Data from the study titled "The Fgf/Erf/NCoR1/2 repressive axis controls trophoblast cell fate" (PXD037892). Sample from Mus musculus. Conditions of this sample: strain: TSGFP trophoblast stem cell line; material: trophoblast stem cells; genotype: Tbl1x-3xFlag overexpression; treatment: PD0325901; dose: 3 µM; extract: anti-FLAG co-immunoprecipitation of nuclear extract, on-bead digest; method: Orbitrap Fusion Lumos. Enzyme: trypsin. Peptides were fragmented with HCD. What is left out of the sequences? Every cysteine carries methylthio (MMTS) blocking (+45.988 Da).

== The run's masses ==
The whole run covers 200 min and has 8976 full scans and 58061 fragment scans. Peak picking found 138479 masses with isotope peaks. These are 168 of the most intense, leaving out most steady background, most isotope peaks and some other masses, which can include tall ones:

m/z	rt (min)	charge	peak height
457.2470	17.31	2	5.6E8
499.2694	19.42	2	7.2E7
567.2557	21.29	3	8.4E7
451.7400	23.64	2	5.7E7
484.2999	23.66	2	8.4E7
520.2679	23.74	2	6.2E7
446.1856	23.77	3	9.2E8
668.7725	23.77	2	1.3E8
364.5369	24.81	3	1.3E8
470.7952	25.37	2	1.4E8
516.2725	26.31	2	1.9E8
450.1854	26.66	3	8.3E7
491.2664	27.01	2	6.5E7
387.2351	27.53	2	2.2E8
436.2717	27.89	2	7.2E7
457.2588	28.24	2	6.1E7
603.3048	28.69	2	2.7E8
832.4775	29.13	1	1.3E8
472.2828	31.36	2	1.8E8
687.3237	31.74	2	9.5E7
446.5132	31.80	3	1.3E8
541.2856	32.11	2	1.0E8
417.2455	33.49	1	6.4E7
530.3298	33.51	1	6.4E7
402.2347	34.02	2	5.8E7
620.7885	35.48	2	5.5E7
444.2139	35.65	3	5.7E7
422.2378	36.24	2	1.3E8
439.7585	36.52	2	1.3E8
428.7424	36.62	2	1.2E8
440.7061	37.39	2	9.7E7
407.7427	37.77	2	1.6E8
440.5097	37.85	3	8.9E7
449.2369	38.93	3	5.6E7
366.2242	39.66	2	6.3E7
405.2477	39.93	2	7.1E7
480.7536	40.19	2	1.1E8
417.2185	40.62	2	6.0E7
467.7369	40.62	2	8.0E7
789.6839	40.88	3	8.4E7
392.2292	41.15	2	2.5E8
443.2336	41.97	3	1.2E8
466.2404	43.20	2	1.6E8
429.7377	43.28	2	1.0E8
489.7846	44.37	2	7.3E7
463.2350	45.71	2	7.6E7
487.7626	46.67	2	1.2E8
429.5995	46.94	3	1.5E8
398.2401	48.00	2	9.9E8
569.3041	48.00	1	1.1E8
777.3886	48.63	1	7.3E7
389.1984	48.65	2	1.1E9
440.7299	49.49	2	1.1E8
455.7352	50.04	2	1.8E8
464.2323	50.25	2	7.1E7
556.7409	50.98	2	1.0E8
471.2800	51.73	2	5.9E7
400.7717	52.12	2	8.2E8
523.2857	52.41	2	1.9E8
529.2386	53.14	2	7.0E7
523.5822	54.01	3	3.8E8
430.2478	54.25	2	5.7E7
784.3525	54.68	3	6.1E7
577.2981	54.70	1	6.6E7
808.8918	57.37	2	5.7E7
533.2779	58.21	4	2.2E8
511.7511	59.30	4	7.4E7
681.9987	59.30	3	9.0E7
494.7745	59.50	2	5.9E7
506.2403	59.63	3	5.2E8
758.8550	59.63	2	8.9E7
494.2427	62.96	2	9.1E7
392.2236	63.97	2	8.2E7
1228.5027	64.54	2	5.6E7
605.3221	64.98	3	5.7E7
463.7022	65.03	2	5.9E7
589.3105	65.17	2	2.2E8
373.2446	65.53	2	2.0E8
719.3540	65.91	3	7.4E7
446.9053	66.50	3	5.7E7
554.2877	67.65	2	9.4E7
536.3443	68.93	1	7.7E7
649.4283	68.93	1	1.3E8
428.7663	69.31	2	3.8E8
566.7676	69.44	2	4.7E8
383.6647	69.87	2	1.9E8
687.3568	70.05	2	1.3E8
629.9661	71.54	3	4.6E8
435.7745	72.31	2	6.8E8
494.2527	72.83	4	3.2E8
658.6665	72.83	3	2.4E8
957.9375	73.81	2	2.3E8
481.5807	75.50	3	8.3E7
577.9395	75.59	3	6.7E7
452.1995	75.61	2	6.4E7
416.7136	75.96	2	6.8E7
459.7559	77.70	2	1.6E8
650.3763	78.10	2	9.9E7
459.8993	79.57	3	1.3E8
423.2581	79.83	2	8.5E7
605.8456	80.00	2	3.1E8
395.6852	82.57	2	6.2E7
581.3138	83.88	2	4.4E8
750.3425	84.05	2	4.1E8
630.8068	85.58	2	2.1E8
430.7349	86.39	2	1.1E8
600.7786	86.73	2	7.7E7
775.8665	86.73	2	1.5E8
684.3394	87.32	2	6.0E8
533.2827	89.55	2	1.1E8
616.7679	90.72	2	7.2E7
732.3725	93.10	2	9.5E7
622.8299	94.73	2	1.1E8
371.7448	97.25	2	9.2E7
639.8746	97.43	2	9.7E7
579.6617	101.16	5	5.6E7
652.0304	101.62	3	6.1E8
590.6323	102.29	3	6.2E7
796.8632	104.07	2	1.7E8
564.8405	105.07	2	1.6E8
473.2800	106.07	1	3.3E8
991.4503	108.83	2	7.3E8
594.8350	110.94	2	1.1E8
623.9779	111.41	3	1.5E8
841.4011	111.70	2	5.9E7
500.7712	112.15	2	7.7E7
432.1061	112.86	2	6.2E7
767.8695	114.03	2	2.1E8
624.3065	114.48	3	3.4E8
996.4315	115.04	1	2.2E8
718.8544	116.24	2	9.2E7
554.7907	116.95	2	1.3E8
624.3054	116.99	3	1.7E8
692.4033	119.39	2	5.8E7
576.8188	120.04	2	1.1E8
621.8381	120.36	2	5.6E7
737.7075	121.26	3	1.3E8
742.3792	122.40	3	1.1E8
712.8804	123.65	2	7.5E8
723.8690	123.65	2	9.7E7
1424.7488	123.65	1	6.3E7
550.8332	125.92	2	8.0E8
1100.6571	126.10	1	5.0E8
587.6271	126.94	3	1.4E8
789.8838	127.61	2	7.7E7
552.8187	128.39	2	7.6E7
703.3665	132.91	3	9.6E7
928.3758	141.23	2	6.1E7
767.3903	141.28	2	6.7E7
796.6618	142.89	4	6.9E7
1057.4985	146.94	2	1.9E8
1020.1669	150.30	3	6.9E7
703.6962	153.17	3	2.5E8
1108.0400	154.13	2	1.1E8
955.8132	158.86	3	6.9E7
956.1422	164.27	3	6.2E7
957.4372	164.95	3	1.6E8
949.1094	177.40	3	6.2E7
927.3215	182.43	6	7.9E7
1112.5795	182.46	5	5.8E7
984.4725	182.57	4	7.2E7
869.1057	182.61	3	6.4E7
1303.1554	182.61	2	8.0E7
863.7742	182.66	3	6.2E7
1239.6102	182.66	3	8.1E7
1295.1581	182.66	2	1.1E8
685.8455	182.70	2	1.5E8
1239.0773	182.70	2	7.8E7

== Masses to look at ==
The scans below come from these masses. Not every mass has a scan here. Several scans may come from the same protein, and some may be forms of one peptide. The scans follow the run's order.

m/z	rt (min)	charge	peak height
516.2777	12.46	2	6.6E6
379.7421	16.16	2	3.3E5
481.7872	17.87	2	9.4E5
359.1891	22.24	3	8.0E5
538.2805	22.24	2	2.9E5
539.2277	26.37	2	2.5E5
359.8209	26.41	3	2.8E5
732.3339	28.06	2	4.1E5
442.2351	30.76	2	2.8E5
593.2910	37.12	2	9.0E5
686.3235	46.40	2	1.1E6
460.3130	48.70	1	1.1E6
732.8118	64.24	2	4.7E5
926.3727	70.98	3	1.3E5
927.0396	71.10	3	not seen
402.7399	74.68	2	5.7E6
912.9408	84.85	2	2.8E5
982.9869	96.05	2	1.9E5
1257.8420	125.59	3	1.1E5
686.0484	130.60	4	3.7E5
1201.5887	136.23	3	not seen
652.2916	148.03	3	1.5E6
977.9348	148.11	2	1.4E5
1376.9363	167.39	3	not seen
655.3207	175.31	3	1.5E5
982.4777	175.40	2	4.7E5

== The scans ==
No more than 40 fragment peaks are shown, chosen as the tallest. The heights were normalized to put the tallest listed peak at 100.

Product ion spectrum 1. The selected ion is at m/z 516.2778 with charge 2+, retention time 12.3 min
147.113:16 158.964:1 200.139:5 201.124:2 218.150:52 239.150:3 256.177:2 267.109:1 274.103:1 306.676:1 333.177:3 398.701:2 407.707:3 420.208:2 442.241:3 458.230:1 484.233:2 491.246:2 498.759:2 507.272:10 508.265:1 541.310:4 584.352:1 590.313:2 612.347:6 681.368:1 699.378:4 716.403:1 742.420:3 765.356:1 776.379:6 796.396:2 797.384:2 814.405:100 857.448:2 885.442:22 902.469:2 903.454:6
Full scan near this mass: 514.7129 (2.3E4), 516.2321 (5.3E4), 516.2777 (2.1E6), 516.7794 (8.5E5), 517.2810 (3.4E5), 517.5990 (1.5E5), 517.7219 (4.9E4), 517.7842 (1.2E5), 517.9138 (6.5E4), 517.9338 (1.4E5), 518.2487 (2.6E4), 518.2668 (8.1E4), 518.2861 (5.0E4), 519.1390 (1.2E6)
Peak assignments: 147.113 = y1 +K, 218.150 = y2 +A, 333.177 = y3 +D, 420.208 = y4 +S, 491.246 = y5 +A, 590.313 = y6 +V, 776.379 = y8 +GE, 256.177 = b2 +VR, 442.241 = b4 +GE, 541.310 = b5 +V, 612.347 = b6 +A, 306.676 = b6^2+, 699.378 = b7 +S, 814.405 = b8 +D, 407.707 = b8^2+, 885.442 = b9 +A, 200.139 = y2-H2O, 201.124 = y2-NH3, 458.230 = y9-NH3^2+, 239.150 = b2-NH3, 681.368 = b7-H2O, 796.396 = b8-H2O, 797.384 = b8-NH3, 398.701 = b8-H2O^2+, 584.352 = a6, 857.448 = a9, 507.272 = precursor-H2O^2+, 274.103 = internal-ASD
ID: VRGEVASDAK
Match confidence: secure
From: Galectin-1 (Lgals1, P16045)

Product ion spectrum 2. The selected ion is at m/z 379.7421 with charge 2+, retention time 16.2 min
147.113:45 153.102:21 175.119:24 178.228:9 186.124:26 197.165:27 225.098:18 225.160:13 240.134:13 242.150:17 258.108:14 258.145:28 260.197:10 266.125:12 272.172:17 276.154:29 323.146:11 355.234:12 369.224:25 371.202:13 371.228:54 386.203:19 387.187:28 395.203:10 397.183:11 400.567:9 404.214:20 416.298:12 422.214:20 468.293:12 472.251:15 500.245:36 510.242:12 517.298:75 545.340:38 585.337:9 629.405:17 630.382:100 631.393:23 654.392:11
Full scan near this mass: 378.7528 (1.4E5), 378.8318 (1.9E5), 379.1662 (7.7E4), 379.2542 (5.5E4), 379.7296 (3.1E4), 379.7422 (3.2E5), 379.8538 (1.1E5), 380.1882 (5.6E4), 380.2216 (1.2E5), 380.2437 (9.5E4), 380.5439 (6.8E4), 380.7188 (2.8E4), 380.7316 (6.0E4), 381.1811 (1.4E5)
Peak assignments: 147.113 = y1 +K, 404.214 = y4 +GEA, 517.298 = y5 +I, 386.203 = y4-H2O, 387.187 = y4-NH3, 225.160 = b2-NH3, 371.228 = precursor-NH3^2+, 258.108 = internal-GEA
ID: IKIGEAK
Match confidence: uncertain
From: Ras GTPase-activating protein 3 (Rasa3, Q60790), if the peptide is right

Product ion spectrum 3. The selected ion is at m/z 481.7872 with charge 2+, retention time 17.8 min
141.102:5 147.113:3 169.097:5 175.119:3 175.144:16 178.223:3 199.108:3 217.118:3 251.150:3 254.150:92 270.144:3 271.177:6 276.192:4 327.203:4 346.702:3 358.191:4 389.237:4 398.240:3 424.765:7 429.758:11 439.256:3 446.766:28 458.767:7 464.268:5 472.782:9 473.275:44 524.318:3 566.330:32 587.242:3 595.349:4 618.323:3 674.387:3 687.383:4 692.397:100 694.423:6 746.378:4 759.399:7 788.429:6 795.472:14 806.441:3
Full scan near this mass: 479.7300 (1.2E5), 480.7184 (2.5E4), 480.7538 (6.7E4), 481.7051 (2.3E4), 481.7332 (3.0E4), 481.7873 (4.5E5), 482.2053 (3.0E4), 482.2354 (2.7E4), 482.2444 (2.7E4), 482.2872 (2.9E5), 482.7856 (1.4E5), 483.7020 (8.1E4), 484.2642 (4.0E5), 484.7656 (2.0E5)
Peak assignments: 147.113 = y1 +K, 595.349 = y5, 692.397 = y6 +P, 346.702 = y6^2+, 271.177 = b3 +AKA, 674.387 = y6-H2O, 254.150 = b3-NH3, 472.782 = precursor-H2O^2+, 473.275 = precursor-NH3^2+, 199.108 = internal-PT
ID: AKAPTYALK
Match confidence: favoured
From: BAI1-associated protein 3 (Baiap3, Q80TT2), if the peptide is right
Probably mixed in: APTKPPAGPK, 2+, precursor 482.28. Ions: 169.097 = b2, 270.144 = b3, 398.240 = b4, 566.330 = y6, 694.423 = y7, 795.472 = y8

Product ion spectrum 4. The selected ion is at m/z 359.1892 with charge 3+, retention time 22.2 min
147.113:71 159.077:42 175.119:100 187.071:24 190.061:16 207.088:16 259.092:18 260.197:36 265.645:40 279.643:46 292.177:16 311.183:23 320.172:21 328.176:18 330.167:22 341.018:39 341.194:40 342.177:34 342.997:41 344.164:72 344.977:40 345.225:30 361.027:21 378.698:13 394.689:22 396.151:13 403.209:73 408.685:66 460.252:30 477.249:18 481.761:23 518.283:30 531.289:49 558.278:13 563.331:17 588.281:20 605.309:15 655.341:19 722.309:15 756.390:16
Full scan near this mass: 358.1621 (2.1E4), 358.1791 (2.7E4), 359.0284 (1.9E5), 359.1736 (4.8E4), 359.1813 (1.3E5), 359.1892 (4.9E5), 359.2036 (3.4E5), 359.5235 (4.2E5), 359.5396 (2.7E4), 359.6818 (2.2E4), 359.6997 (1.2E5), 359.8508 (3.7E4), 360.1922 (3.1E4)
Peak assignments: 147.113 = y1 +K, 260.197 = y2 +L, 518.283 = y4 +EE, 558.278 = b5
ID: VELSEEELK
Match confidence: probable
From: X-ray repair cross-complementing protein 6 (Xrcc6, P23475)

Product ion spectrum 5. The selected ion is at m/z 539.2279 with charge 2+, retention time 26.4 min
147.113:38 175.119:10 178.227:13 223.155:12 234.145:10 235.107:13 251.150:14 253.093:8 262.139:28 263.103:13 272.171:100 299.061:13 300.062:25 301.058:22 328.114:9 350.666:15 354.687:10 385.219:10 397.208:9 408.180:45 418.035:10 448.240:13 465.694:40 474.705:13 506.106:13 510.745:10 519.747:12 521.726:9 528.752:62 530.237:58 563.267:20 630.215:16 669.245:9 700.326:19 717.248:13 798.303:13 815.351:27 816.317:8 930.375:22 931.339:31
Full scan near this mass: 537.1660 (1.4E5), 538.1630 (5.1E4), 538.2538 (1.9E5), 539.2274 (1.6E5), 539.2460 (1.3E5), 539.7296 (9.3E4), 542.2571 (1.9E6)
Peak assignments: 147.113 = y1 +K, 262.139 = y2 +D, 448.240 = y4 +SV, 563.267 = y5 +D, 700.326 = y6 +H, 350.666 = y6^2+, 815.351 = y7 +D, 408.180 = y7^2+, 930.375 = y8 +D, 465.694 = y8^2+, 263.103 = b2 +FD, 630.215 = b5 +DHD, 717.248 = b6 +S, 816.317 = b7 +V, 931.339 = b8 +D, 798.303 = b7-H2O, 235.107 = a2, 253.093 = internal-DH
ID: FDDHDSVDK
Match confidence: secure
From: Heterogeneous nuclear ribonucleoprotein A1 (Hnrnpa1, P49312)

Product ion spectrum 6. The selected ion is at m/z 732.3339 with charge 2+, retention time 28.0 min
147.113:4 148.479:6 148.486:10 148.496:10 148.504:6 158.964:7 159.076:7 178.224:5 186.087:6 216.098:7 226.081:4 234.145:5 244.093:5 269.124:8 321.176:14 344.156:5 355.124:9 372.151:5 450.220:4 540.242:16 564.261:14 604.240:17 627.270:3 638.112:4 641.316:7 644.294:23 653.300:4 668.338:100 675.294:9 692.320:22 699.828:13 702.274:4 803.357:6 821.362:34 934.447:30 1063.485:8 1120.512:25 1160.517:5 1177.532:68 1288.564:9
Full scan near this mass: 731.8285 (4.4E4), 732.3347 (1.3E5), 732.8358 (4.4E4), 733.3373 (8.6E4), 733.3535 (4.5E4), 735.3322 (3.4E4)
Peak assignments: 147.113 = y1 +K, 234.145 = y2 +S, 321.176 = y3 +S, 450.220 = y4 +E, 564.261 = y5 +N, 692.320 = y6 +Q, 821.362 = y7 +E, 934.447 = y8 +L, 1063.485 = y9 +E, 1120.512 = y10 +G, 1177.532 = y11 +G, 653.300 = y12^2+ +Q, 159.076 = b2 +AS, 344.156 = b4 +QG, 675.294 = y6-NH3, 803.357 = y7-H2O, 1288.564 = y12-NH3, 644.294 = y12-H2O^2+, 269.124 = b3-H2O, 186.087 = internal-QG, 216.098 = internal-SQ, 226.081 = internal-NE-H2O, 244.093 = internal-NE, 372.151 = internal-EQN
ID: ASQGGELEQNESSK
Match confidence: secure
From: Selenocysteine insertion sequence-binding protein 2 (Secisbp2, Q3U1C4)

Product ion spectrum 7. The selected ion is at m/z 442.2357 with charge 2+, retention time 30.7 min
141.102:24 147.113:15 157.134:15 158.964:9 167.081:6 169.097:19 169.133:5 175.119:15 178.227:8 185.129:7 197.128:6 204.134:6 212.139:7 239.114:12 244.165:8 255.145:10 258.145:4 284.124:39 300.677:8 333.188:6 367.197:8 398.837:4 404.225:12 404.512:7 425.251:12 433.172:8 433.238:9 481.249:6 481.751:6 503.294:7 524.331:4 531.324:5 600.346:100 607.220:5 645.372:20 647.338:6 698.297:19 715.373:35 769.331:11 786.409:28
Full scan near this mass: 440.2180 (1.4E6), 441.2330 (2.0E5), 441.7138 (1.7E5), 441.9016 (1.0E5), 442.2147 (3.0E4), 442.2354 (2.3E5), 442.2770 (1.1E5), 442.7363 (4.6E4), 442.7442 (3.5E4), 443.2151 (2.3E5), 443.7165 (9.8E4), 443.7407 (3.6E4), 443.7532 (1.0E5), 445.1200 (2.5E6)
Peak assignments: 175.119 = y1 +R, 333.188 = y3 +AS, 404.225 = y4 +A, 503.294 = y5 +V, 600.346 = y6 +P, 300.677 = y6^2+, 715.373 = y7 +D, 786.409 = y8 +A, 169.097 = b2 +PA, 284.124 = b3 +D, 141.102 = a2, 169.133 = internal-PV-CO, 197.128 = internal-PV
ID: PADPVAASR
Match confidence: secure
From: Zinc finger CCCH domain-containing protein 4 (Zc3h4, Q6ZPZ3)

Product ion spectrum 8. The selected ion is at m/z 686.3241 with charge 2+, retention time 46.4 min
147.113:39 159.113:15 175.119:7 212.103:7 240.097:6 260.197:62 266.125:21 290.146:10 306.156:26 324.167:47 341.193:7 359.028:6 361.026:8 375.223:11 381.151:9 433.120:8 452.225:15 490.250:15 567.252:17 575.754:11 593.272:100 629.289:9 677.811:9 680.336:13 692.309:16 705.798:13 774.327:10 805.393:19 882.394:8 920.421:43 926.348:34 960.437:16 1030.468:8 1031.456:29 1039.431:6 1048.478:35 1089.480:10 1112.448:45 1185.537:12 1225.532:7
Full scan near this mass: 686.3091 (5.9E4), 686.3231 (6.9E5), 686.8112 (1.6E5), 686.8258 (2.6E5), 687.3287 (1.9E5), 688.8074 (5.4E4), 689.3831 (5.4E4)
Peak assignments: no assignments
ID: unknown

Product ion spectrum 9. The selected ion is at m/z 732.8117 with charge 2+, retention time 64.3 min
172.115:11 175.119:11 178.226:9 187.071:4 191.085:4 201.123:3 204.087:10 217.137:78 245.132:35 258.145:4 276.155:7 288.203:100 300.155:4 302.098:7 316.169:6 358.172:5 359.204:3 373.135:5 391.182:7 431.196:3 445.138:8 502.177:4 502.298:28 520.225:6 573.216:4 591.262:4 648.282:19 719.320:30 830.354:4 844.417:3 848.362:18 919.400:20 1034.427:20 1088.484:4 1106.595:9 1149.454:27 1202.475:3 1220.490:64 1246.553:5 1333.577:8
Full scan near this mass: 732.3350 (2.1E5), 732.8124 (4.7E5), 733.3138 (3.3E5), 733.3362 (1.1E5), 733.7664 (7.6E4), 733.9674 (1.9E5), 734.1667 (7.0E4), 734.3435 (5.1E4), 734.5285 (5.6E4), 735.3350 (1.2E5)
Peak assignments: 276.155 = y2 +EK, 391.182 = y3 +D, 520.225 = y4 +E, 591.262 = y5 +A, 648.282 = y6 +G, 719.320 = y7 +A, 848.362 = y8 +E, 919.400 = y9 +A, 1034.427 = y10 +D, 1149.454 = y11 +D, 1220.490 = y12 +A, 1333.577 = y13 +L, 245.132 = b2 +ML, 316.169 = b3 +A, 431.196 = b4 +D, 258.145 = y2-H2O, 830.354 = y8-H2O, 1202.475 = y12-H2O, 217.137 = a2, 187.071 = internal-AD, 300.155 = internal-LAD, 302.098 = internal-ADD, 373.135 = internal-ADDA
ID: MLADDAEAGAEDEK
Match confidence: secure
From: Zinc finger CCCH domain-containing protein 4 (Zc3h4, Q6ZPZ3)

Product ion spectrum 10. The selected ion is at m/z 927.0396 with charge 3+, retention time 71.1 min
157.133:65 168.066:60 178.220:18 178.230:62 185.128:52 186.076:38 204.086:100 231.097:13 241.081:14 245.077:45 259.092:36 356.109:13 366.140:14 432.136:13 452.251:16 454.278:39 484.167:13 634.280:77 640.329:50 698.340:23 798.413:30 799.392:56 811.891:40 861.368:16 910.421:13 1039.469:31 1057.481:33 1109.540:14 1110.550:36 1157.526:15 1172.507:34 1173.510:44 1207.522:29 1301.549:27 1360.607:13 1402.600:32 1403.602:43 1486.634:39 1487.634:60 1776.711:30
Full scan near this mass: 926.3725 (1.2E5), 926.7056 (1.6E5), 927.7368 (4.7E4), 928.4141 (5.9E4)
Peak assignments: 454.278 = y4, 698.340 = y6 +ED, 799.392 = y7 +T, 1057.481 = y9 +EE, 1172.507 = y10 +D, 1301.549 = y11 +E, 1402.600 = y12 +T, 185.128 = b2 +LA, 910.421 = y8-H2O, 1039.469 = y9-H2O, 157.133 = a2, 1173.510 = y10 13C, 1403.602 = y12 13C
ID: LASGDGDEEQDEETEDEETEDHLGK via the M+2 peak
Match confidence: probable
From: Probable ATP-dependent RNA helicase DDX10 (Ddx10, Q80Y44)

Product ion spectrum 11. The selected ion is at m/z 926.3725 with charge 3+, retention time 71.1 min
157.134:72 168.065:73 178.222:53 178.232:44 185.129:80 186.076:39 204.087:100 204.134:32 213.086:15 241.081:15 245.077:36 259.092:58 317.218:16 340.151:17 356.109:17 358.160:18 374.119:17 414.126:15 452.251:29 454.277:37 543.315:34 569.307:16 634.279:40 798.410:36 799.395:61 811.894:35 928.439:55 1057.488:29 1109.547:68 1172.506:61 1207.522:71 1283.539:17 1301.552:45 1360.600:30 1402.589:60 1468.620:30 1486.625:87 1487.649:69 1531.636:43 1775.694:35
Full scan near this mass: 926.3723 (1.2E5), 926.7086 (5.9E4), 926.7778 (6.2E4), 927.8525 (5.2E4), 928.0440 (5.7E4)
Peak assignments: 204.134 = y2 +GK, 317.218 = y3 +L, 454.277 = y4 +H, 569.307 = y5 +D, 799.395 = y7 +TE, 928.439 = y8 +E, 1057.488 = y9 +E, 1172.506 = y10 +D, 1301.552 = y11 +E, 1402.589 = y12 +T, 1531.636 = y13 +E, 1775.694 = y15 +DE, 185.129 = b2 +LA, 1283.539 = y11-H2O, 157.134 = a2, 356.109 = internal-DEE-H2O, 374.119 = internal-DEE
ID: LASGDGDEEQDEETEDEETEDHLGK
Match confidence: secure
From: Probable ATP-dependent RNA helicase DDX10 (Ddx10, Q80Y44)

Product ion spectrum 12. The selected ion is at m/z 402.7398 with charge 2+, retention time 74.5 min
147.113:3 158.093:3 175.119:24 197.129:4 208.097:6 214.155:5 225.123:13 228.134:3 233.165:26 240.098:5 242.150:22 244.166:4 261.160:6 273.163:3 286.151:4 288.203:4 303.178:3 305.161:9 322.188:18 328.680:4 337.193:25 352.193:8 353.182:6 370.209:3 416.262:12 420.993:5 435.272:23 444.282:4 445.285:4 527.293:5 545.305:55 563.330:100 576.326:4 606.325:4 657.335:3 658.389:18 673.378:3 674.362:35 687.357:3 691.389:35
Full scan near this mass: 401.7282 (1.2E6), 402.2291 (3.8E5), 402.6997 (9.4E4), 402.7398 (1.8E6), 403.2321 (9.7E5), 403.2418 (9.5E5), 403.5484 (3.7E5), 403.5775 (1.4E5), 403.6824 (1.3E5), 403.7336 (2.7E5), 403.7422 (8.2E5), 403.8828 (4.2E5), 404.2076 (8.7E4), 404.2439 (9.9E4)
Peak assignments: 175.119 = y1 +R, 303.178 = y2 +Q, 416.262 = y3 +L, 563.330 = y4 +F, 242.150 = b3 +AVA, 158.093 = y1-NH3, 286.151 = y2-NH3, 214.155 = a3
ID: AVAFLQR
Match confidence: uncertain
Other possibilities: LQALGFR - outside chance
The evidence is split between these peptides.

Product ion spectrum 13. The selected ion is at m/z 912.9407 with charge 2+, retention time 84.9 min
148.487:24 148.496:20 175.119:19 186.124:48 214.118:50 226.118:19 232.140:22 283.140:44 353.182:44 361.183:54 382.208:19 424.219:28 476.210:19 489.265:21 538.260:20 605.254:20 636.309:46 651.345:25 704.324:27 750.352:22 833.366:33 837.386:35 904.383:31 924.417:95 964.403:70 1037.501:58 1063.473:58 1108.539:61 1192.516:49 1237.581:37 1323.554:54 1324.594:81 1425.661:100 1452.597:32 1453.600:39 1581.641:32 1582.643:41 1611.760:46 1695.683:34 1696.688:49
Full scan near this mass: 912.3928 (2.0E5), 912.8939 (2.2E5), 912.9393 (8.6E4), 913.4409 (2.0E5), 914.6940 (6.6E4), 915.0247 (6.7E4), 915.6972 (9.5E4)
Peak assignments: 175.119 = y1 +R, 636.309 = y5, 750.352 = y6 +N, 837.386 = y7 +S, 924.417 = y8 +S, 1037.501 = y9 +L, 1108.539 = y10 +A, 1237.581 = y11 +E, 1425.661 = y13 +TS, 1611.760 = y15 +SV, 214.118 = b2 +NV, 704.324 = y13-H2O^2+, 283.140 = b3-H2O, 382.208 = b4-H2O, 186.124 = a2
ID: NVSVTSEALSSNPSYNR
Match confidence: secure
From: Selenocysteine insertion sequence-binding protein 2 (Secisbp2, Q3U1C4)
Probably mixed in: KNEEMEVMEVEDEGR, 2+, precursor 912.39. Ions: 232.140 = y2, 361.183 = y3, 476.210 = y4, 605.254 = y5, 833.366 = y7, 964.403 = y8, 1063.473 = y9, 1192.516 = y10, 1323.554 = y11, 1452.597 = y12, 1581.641 = y13, 1695.683 = y14

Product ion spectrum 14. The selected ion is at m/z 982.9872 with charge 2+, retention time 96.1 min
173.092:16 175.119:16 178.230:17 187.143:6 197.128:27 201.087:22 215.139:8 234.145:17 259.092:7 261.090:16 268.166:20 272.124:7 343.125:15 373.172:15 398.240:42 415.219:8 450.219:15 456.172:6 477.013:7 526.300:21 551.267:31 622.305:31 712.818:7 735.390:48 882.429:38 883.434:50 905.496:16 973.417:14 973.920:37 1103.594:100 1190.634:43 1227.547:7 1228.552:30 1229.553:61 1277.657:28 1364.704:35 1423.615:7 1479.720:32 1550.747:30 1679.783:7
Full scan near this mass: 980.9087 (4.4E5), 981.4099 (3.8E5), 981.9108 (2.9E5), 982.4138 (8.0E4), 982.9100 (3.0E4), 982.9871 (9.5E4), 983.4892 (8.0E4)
Peak assignments: 234.145 = y2 +SK, 450.219 = y4 +SE, 551.267 = y5 +T, 622.305 = y6 +A, 735.390 = y7 +L, 905.496 = y9 +GI, 1103.594 = y11 +PT, 1190.634 = y12 +S, 1277.657 = y13 +S, 1479.720 = y15 +DS, 1550.747 = y16 +A, 1679.783 = y17 +E, 215.139 = b2 +LT, 415.219 = b4 +AE, 197.128 = b2-H2O, 268.166 = b3-H2O, 187.143 = a2, 173.092 = internal-TA, 201.087 = internal-AE, 272.124 = internal-AEA, 373.172 = internal-TAEA
ID: LTAEADSSSPTGILATSESK
Match confidence: secure
From: Shootin-1 (Shtn1, Q8K2Q9)

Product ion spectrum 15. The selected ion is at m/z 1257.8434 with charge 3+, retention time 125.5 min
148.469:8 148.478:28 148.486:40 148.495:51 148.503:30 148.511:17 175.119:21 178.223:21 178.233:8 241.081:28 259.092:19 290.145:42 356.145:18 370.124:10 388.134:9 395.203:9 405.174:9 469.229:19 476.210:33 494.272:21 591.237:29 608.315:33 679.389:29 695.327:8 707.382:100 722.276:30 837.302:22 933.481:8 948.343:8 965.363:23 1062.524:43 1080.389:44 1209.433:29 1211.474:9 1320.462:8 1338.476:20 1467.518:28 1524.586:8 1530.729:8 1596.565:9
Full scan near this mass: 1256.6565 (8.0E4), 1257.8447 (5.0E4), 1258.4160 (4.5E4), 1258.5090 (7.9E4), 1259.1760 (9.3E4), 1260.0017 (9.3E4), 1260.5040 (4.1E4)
Peak assignments: 175.119 = y1 +R, 290.145 = y2 +D, 405.174 = y3 +D, 476.210 = y4 +A, 591.237 = y5 +D, 722.276 = y6 +M, 837.302 = y7 +D, 965.363 = y8 +Q, 1080.389 = y9 +D, 1209.433 = y10 +E, 1338.476 = y11 +E, 1467.518 = y12 +E, 1596.565 = y13 +E, 395.203 = b4, 494.272 = b5 +V, 608.315 = b6 +N, 707.382 = b7 +V, 933.481 = b9 +PE, 1062.524 = b10 +E, 948.343 = y8-NH3, 1320.462 = y11-H2O, 679.389 = a7, 241.081 = internal-EE-H2O, 259.092 = internal-EE, 356.145 = internal-PEE, 370.124 = internal-EEE-H2O, 388.134 = internal-EEE, 469.229 = internal-EEPI, 695.327 = internal-PEEPIE
ID: HSGLVNVPEEPIEEEEEEEEEEEDQDMDADDR
Match confidence: secure
From: Nuclear cap-binding protein subunit 3 (Ncbp3, Q8BZR9)

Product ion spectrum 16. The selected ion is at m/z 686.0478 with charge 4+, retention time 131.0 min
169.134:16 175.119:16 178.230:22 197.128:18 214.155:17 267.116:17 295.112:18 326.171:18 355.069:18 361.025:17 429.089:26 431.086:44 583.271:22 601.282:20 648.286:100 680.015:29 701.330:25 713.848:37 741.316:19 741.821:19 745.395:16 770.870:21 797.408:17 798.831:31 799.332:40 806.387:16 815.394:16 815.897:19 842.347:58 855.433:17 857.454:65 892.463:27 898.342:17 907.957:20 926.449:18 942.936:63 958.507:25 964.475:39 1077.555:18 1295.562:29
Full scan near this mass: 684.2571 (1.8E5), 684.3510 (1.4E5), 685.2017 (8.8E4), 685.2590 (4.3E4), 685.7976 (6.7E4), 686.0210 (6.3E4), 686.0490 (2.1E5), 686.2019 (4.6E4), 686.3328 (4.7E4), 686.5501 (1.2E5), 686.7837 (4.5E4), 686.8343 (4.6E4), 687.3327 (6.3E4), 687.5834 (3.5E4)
Peak assignments: no assignments
ID: none found

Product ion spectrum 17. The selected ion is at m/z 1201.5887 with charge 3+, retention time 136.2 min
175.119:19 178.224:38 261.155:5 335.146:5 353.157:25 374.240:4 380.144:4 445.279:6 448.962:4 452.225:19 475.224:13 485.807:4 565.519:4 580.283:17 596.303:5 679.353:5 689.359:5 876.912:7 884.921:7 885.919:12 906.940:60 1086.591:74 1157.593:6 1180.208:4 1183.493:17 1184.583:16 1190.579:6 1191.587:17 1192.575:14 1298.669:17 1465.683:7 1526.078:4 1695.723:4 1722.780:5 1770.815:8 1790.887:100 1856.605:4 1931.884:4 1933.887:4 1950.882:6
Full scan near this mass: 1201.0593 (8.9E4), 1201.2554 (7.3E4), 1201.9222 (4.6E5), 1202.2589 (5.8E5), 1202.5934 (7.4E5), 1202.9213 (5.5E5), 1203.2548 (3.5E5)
Peak assignments: no assignments
ID: unassigned
Some peaks fit a peptide that may have been co-isolated: SQHVQVEEGSEPDAFWEALGGK, 2+, precursor 1200.56. Ions: 261.155 = y3, 353.157 = b3, 374.240 = y4, 445.279 = y5, 452.225 = b4, 580.283 = b5, 679.353 = b6, 1190.579 = y11

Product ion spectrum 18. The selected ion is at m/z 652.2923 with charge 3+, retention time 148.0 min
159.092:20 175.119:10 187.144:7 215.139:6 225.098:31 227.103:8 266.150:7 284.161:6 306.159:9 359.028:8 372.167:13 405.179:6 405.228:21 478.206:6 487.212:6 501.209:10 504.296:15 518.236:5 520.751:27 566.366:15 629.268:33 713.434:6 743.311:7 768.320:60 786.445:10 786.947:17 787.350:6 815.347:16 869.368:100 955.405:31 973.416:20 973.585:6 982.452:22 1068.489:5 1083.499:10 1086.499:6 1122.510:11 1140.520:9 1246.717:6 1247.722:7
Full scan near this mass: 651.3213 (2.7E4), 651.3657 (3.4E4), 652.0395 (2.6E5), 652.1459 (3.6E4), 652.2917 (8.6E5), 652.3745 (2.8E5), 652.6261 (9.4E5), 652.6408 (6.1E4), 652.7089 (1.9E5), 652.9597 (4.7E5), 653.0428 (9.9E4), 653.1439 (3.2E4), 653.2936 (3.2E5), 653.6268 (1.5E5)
Peak assignments: 175.119 = y1 +R, 306.159 = y2 +M, 405.228 = y3 +V, 504.296 = y4 +V, 768.320 = y6 +DC, 869.368 = y7 +T, 982.452 = y8 +L, 1083.499 = y9 +T, 1140.520 = y10 +G, 225.098 = b2 +SH, 372.167 = b3 +F, 501.209 = b4 +E, 629.268 = b5 +Q, 815.347 = b6 +W, 973.416 = b8 +GT, 487.212 = b8^2+, 1086.499 = b9 +L, 1122.510 = y10-H2O, 955.405 = b8-H2O, 478.206 = b8-H2O^2+, 1068.489 = b9-H2O, 787.350 = a6, 187.144 = internal-TL-CO, 215.139 = internal-TL, 405.179 = internal-FEQ, 159.092 = imm(W)
ID: SHFEQWGTLTDCVVMR
Match confidence: secure
From: Heterogeneous nuclear ribonucleoprotein A1 (Hnrnpa1, P49312)

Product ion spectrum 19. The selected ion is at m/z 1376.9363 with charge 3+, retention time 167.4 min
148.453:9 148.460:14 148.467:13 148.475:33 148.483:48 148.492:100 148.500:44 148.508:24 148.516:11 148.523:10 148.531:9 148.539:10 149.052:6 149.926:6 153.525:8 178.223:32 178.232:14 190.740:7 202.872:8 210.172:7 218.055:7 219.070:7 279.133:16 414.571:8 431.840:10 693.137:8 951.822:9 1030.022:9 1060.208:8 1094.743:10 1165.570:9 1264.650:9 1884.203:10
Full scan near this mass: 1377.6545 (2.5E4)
Peak assignments: no assignments
ID: no reliable match

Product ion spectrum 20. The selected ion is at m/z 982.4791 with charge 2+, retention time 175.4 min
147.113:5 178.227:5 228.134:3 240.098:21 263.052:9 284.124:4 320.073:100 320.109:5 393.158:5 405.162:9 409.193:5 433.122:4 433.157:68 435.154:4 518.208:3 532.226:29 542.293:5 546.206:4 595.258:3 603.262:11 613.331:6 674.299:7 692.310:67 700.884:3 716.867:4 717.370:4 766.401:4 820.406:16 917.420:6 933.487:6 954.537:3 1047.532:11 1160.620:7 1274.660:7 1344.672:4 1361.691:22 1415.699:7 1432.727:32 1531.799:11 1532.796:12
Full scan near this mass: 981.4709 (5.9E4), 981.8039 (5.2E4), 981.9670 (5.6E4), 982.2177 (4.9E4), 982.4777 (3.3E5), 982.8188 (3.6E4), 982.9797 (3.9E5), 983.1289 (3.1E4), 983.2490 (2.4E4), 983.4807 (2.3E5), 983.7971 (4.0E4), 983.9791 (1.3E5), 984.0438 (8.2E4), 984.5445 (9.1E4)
Peak assignments: 147.113 = y1 +K, 409.193 = y3 +CL, 595.258 = y5 +GE, 692.310 = y6 +P, 820.406 = y7 +K, 933.487 = y8 +L, 1047.532 = y9 +N, 1160.620 = y10 +L, 1274.660 = y11 +N, 1361.691 = y12 +S, 1432.727 = y13 +A, 716.867 = y13^2+, 1531.799 = y14 +V, 766.401 = y14^2+, 263.052 = b2 +(ac)-AC, 320.073 = b3 +G, 433.157 = b4 +L, 532.226 = b5 +V, 603.262 = b6 +A, 917.420 = b9 +SNL, 674.299 = y6-H2O, 1344.672 = y12-NH3, 1415.699 = y13-NH3, 405.162 = a4, 228.134 = internal-NL, 284.124 = internal-PGE, 320.109 = internal-CGL, 433.122 = internal-PGEC, 546.206 = internal-PGECL, 717.370 = y13^2+ 13C, 1532.796 = y14 13C
ID: (ac)-ACGLVASNLNLKPGECLK
Match confidence: secure
From: Galectin-1 (Lgals1, P16045)

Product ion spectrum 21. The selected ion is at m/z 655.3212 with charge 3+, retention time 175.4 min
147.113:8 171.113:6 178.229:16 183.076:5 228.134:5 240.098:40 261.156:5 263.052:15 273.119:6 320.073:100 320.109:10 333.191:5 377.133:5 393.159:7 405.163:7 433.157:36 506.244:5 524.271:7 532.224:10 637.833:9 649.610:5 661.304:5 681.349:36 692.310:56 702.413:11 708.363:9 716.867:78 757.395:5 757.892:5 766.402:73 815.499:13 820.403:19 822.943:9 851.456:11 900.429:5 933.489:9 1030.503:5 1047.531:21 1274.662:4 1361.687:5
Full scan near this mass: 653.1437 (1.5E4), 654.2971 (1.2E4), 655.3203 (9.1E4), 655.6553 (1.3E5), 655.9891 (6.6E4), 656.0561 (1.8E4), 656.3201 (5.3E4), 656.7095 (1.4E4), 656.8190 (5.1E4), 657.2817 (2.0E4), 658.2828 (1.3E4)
Same neutral mass as scan 20, in a different charge state and at about the same time. Recurring here: that scan's y6, y7, y8, y9, y11, y12, y13^2+ and y14^2+.
Peak assignments: 147.113 = y1 +K, 692.310 = y6, 820.403 = y7 +K, 933.489 = y8 +L, 1047.531 = y9 +N, 524.271 = y9^2+, 1274.662 = y11 +NL, 637.833 = y11^2+, 1361.687 = y12 +S, 681.349 = y12^2+, 716.867 = y13^2+ +A, 766.402 = y14^2+ +V, 822.943 = y15^2+ +L, 851.456 = y16^2+ +G, 263.052 = b2 +(ac)-AC, 320.073 = b3 +G, 433.157 = b4 +L, 532.224 = b5 +V, 1030.503 = y9-NH3, 757.395 = y14-H2O^2+, 757.892 = y14-NH3^2+, 405.163 = a4, 171.113 = internal-GL, 228.134 = internal-NL, 273.119 = internal-ASN, 320.109 = internal-CGL
ID: (ac)-ACGLVASNLNLKPGECLK
Match confidence: secure
From: Galectin-1 (Lgals1, P16045)
Probably mixed in: NMFLVGEGDSVITQVLNK, 3+, precursor 655.34. Ions: 261.156 = y2, 393.159 = b3, 506.244 = b4, 702.413 = y6, 815.499 = y7

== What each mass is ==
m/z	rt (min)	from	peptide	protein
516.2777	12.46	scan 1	VRGEVASDAK	Lgals1
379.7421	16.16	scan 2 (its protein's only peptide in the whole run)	IKIGEAK (only a guess)	Rasa3, if the peptide is right (rests on one peptide)
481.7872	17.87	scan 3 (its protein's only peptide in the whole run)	AKAPTYALK (uncertain)	Baiap3, if the peptide is right (rests on one peptide)
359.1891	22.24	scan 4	VELSEEELK	Xrcc6
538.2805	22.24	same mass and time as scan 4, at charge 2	VELSEEELK	Xrcc6
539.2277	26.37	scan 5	FDDHDSVDK	Hnrnpa1
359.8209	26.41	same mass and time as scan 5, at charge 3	FDDHDSVDK	Hnrnpa1
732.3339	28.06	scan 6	ASQGGELEQNESSK	Secisbp2
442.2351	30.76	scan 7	PADPVAASR	Zc3h4
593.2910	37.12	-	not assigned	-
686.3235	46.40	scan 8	not assigned	-
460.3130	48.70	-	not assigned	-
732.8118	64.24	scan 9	MLADDAEAGAEDEK	Zc3h4
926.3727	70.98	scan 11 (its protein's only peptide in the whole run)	LASGDGDEEQDEETEDEETEDHLGK	Ddx10 (rests on one peptide)
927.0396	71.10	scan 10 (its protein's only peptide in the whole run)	LASGDGDEEQDEETEDEETEDHLGK via the M+2 peak	Ddx10 (rests on one peptide)
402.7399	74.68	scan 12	AVAFLQR (only a guess)	-
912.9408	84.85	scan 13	NVSVTSEALSSNPSYNR	Secisbp2
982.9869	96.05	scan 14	LTAEADSSSPTGILATSESK	Shtn1
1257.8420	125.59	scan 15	HSGLVNVPEEPIEEEEEEEEEEEDQDMDADDR	Ncbp3
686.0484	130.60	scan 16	not assigned	-
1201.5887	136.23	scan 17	not assigned	-
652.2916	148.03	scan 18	SHFEQWGTLTDCVVMR	Hnrnpa1
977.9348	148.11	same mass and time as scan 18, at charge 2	SHFEQWGTLTDCVVMR	Hnrnpa1
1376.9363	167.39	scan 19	not assigned	-
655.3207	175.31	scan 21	(ac)-ACGLVASNLNLKPGECLK	Lgals1
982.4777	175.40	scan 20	(ac)-ACGLVASNLNLKPGECLK	Lgals1

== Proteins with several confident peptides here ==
- Scans 1, 20 and 21: 2 peptides of Galectin-1 (Lgals1, P16045). These scans cover residues 2-29 of its 135 residues.
- Scans 5 and 18: 2 peptides of Heterogeneous nuclear ribonucleoprotein A1 (Hnrnpa1, P49312). These scans cover residues 32-47 and 153-161 of its 320 residues.
- Scans 6 and 13: 2 peptides of Selenocysteine insertion sequence-binding protein 2 (Secisbp2, Q3U1C4). These scans cover residues 338-354 and 366-379 of its 858 residues.
- Scans 7 and 9: 2 peptides of Zinc finger CCCH domain-containing protein 4 (Zc3h4, Q6ZPZ3). These scans cover residues 480-493 and 1086-1094 of its 1304 residues.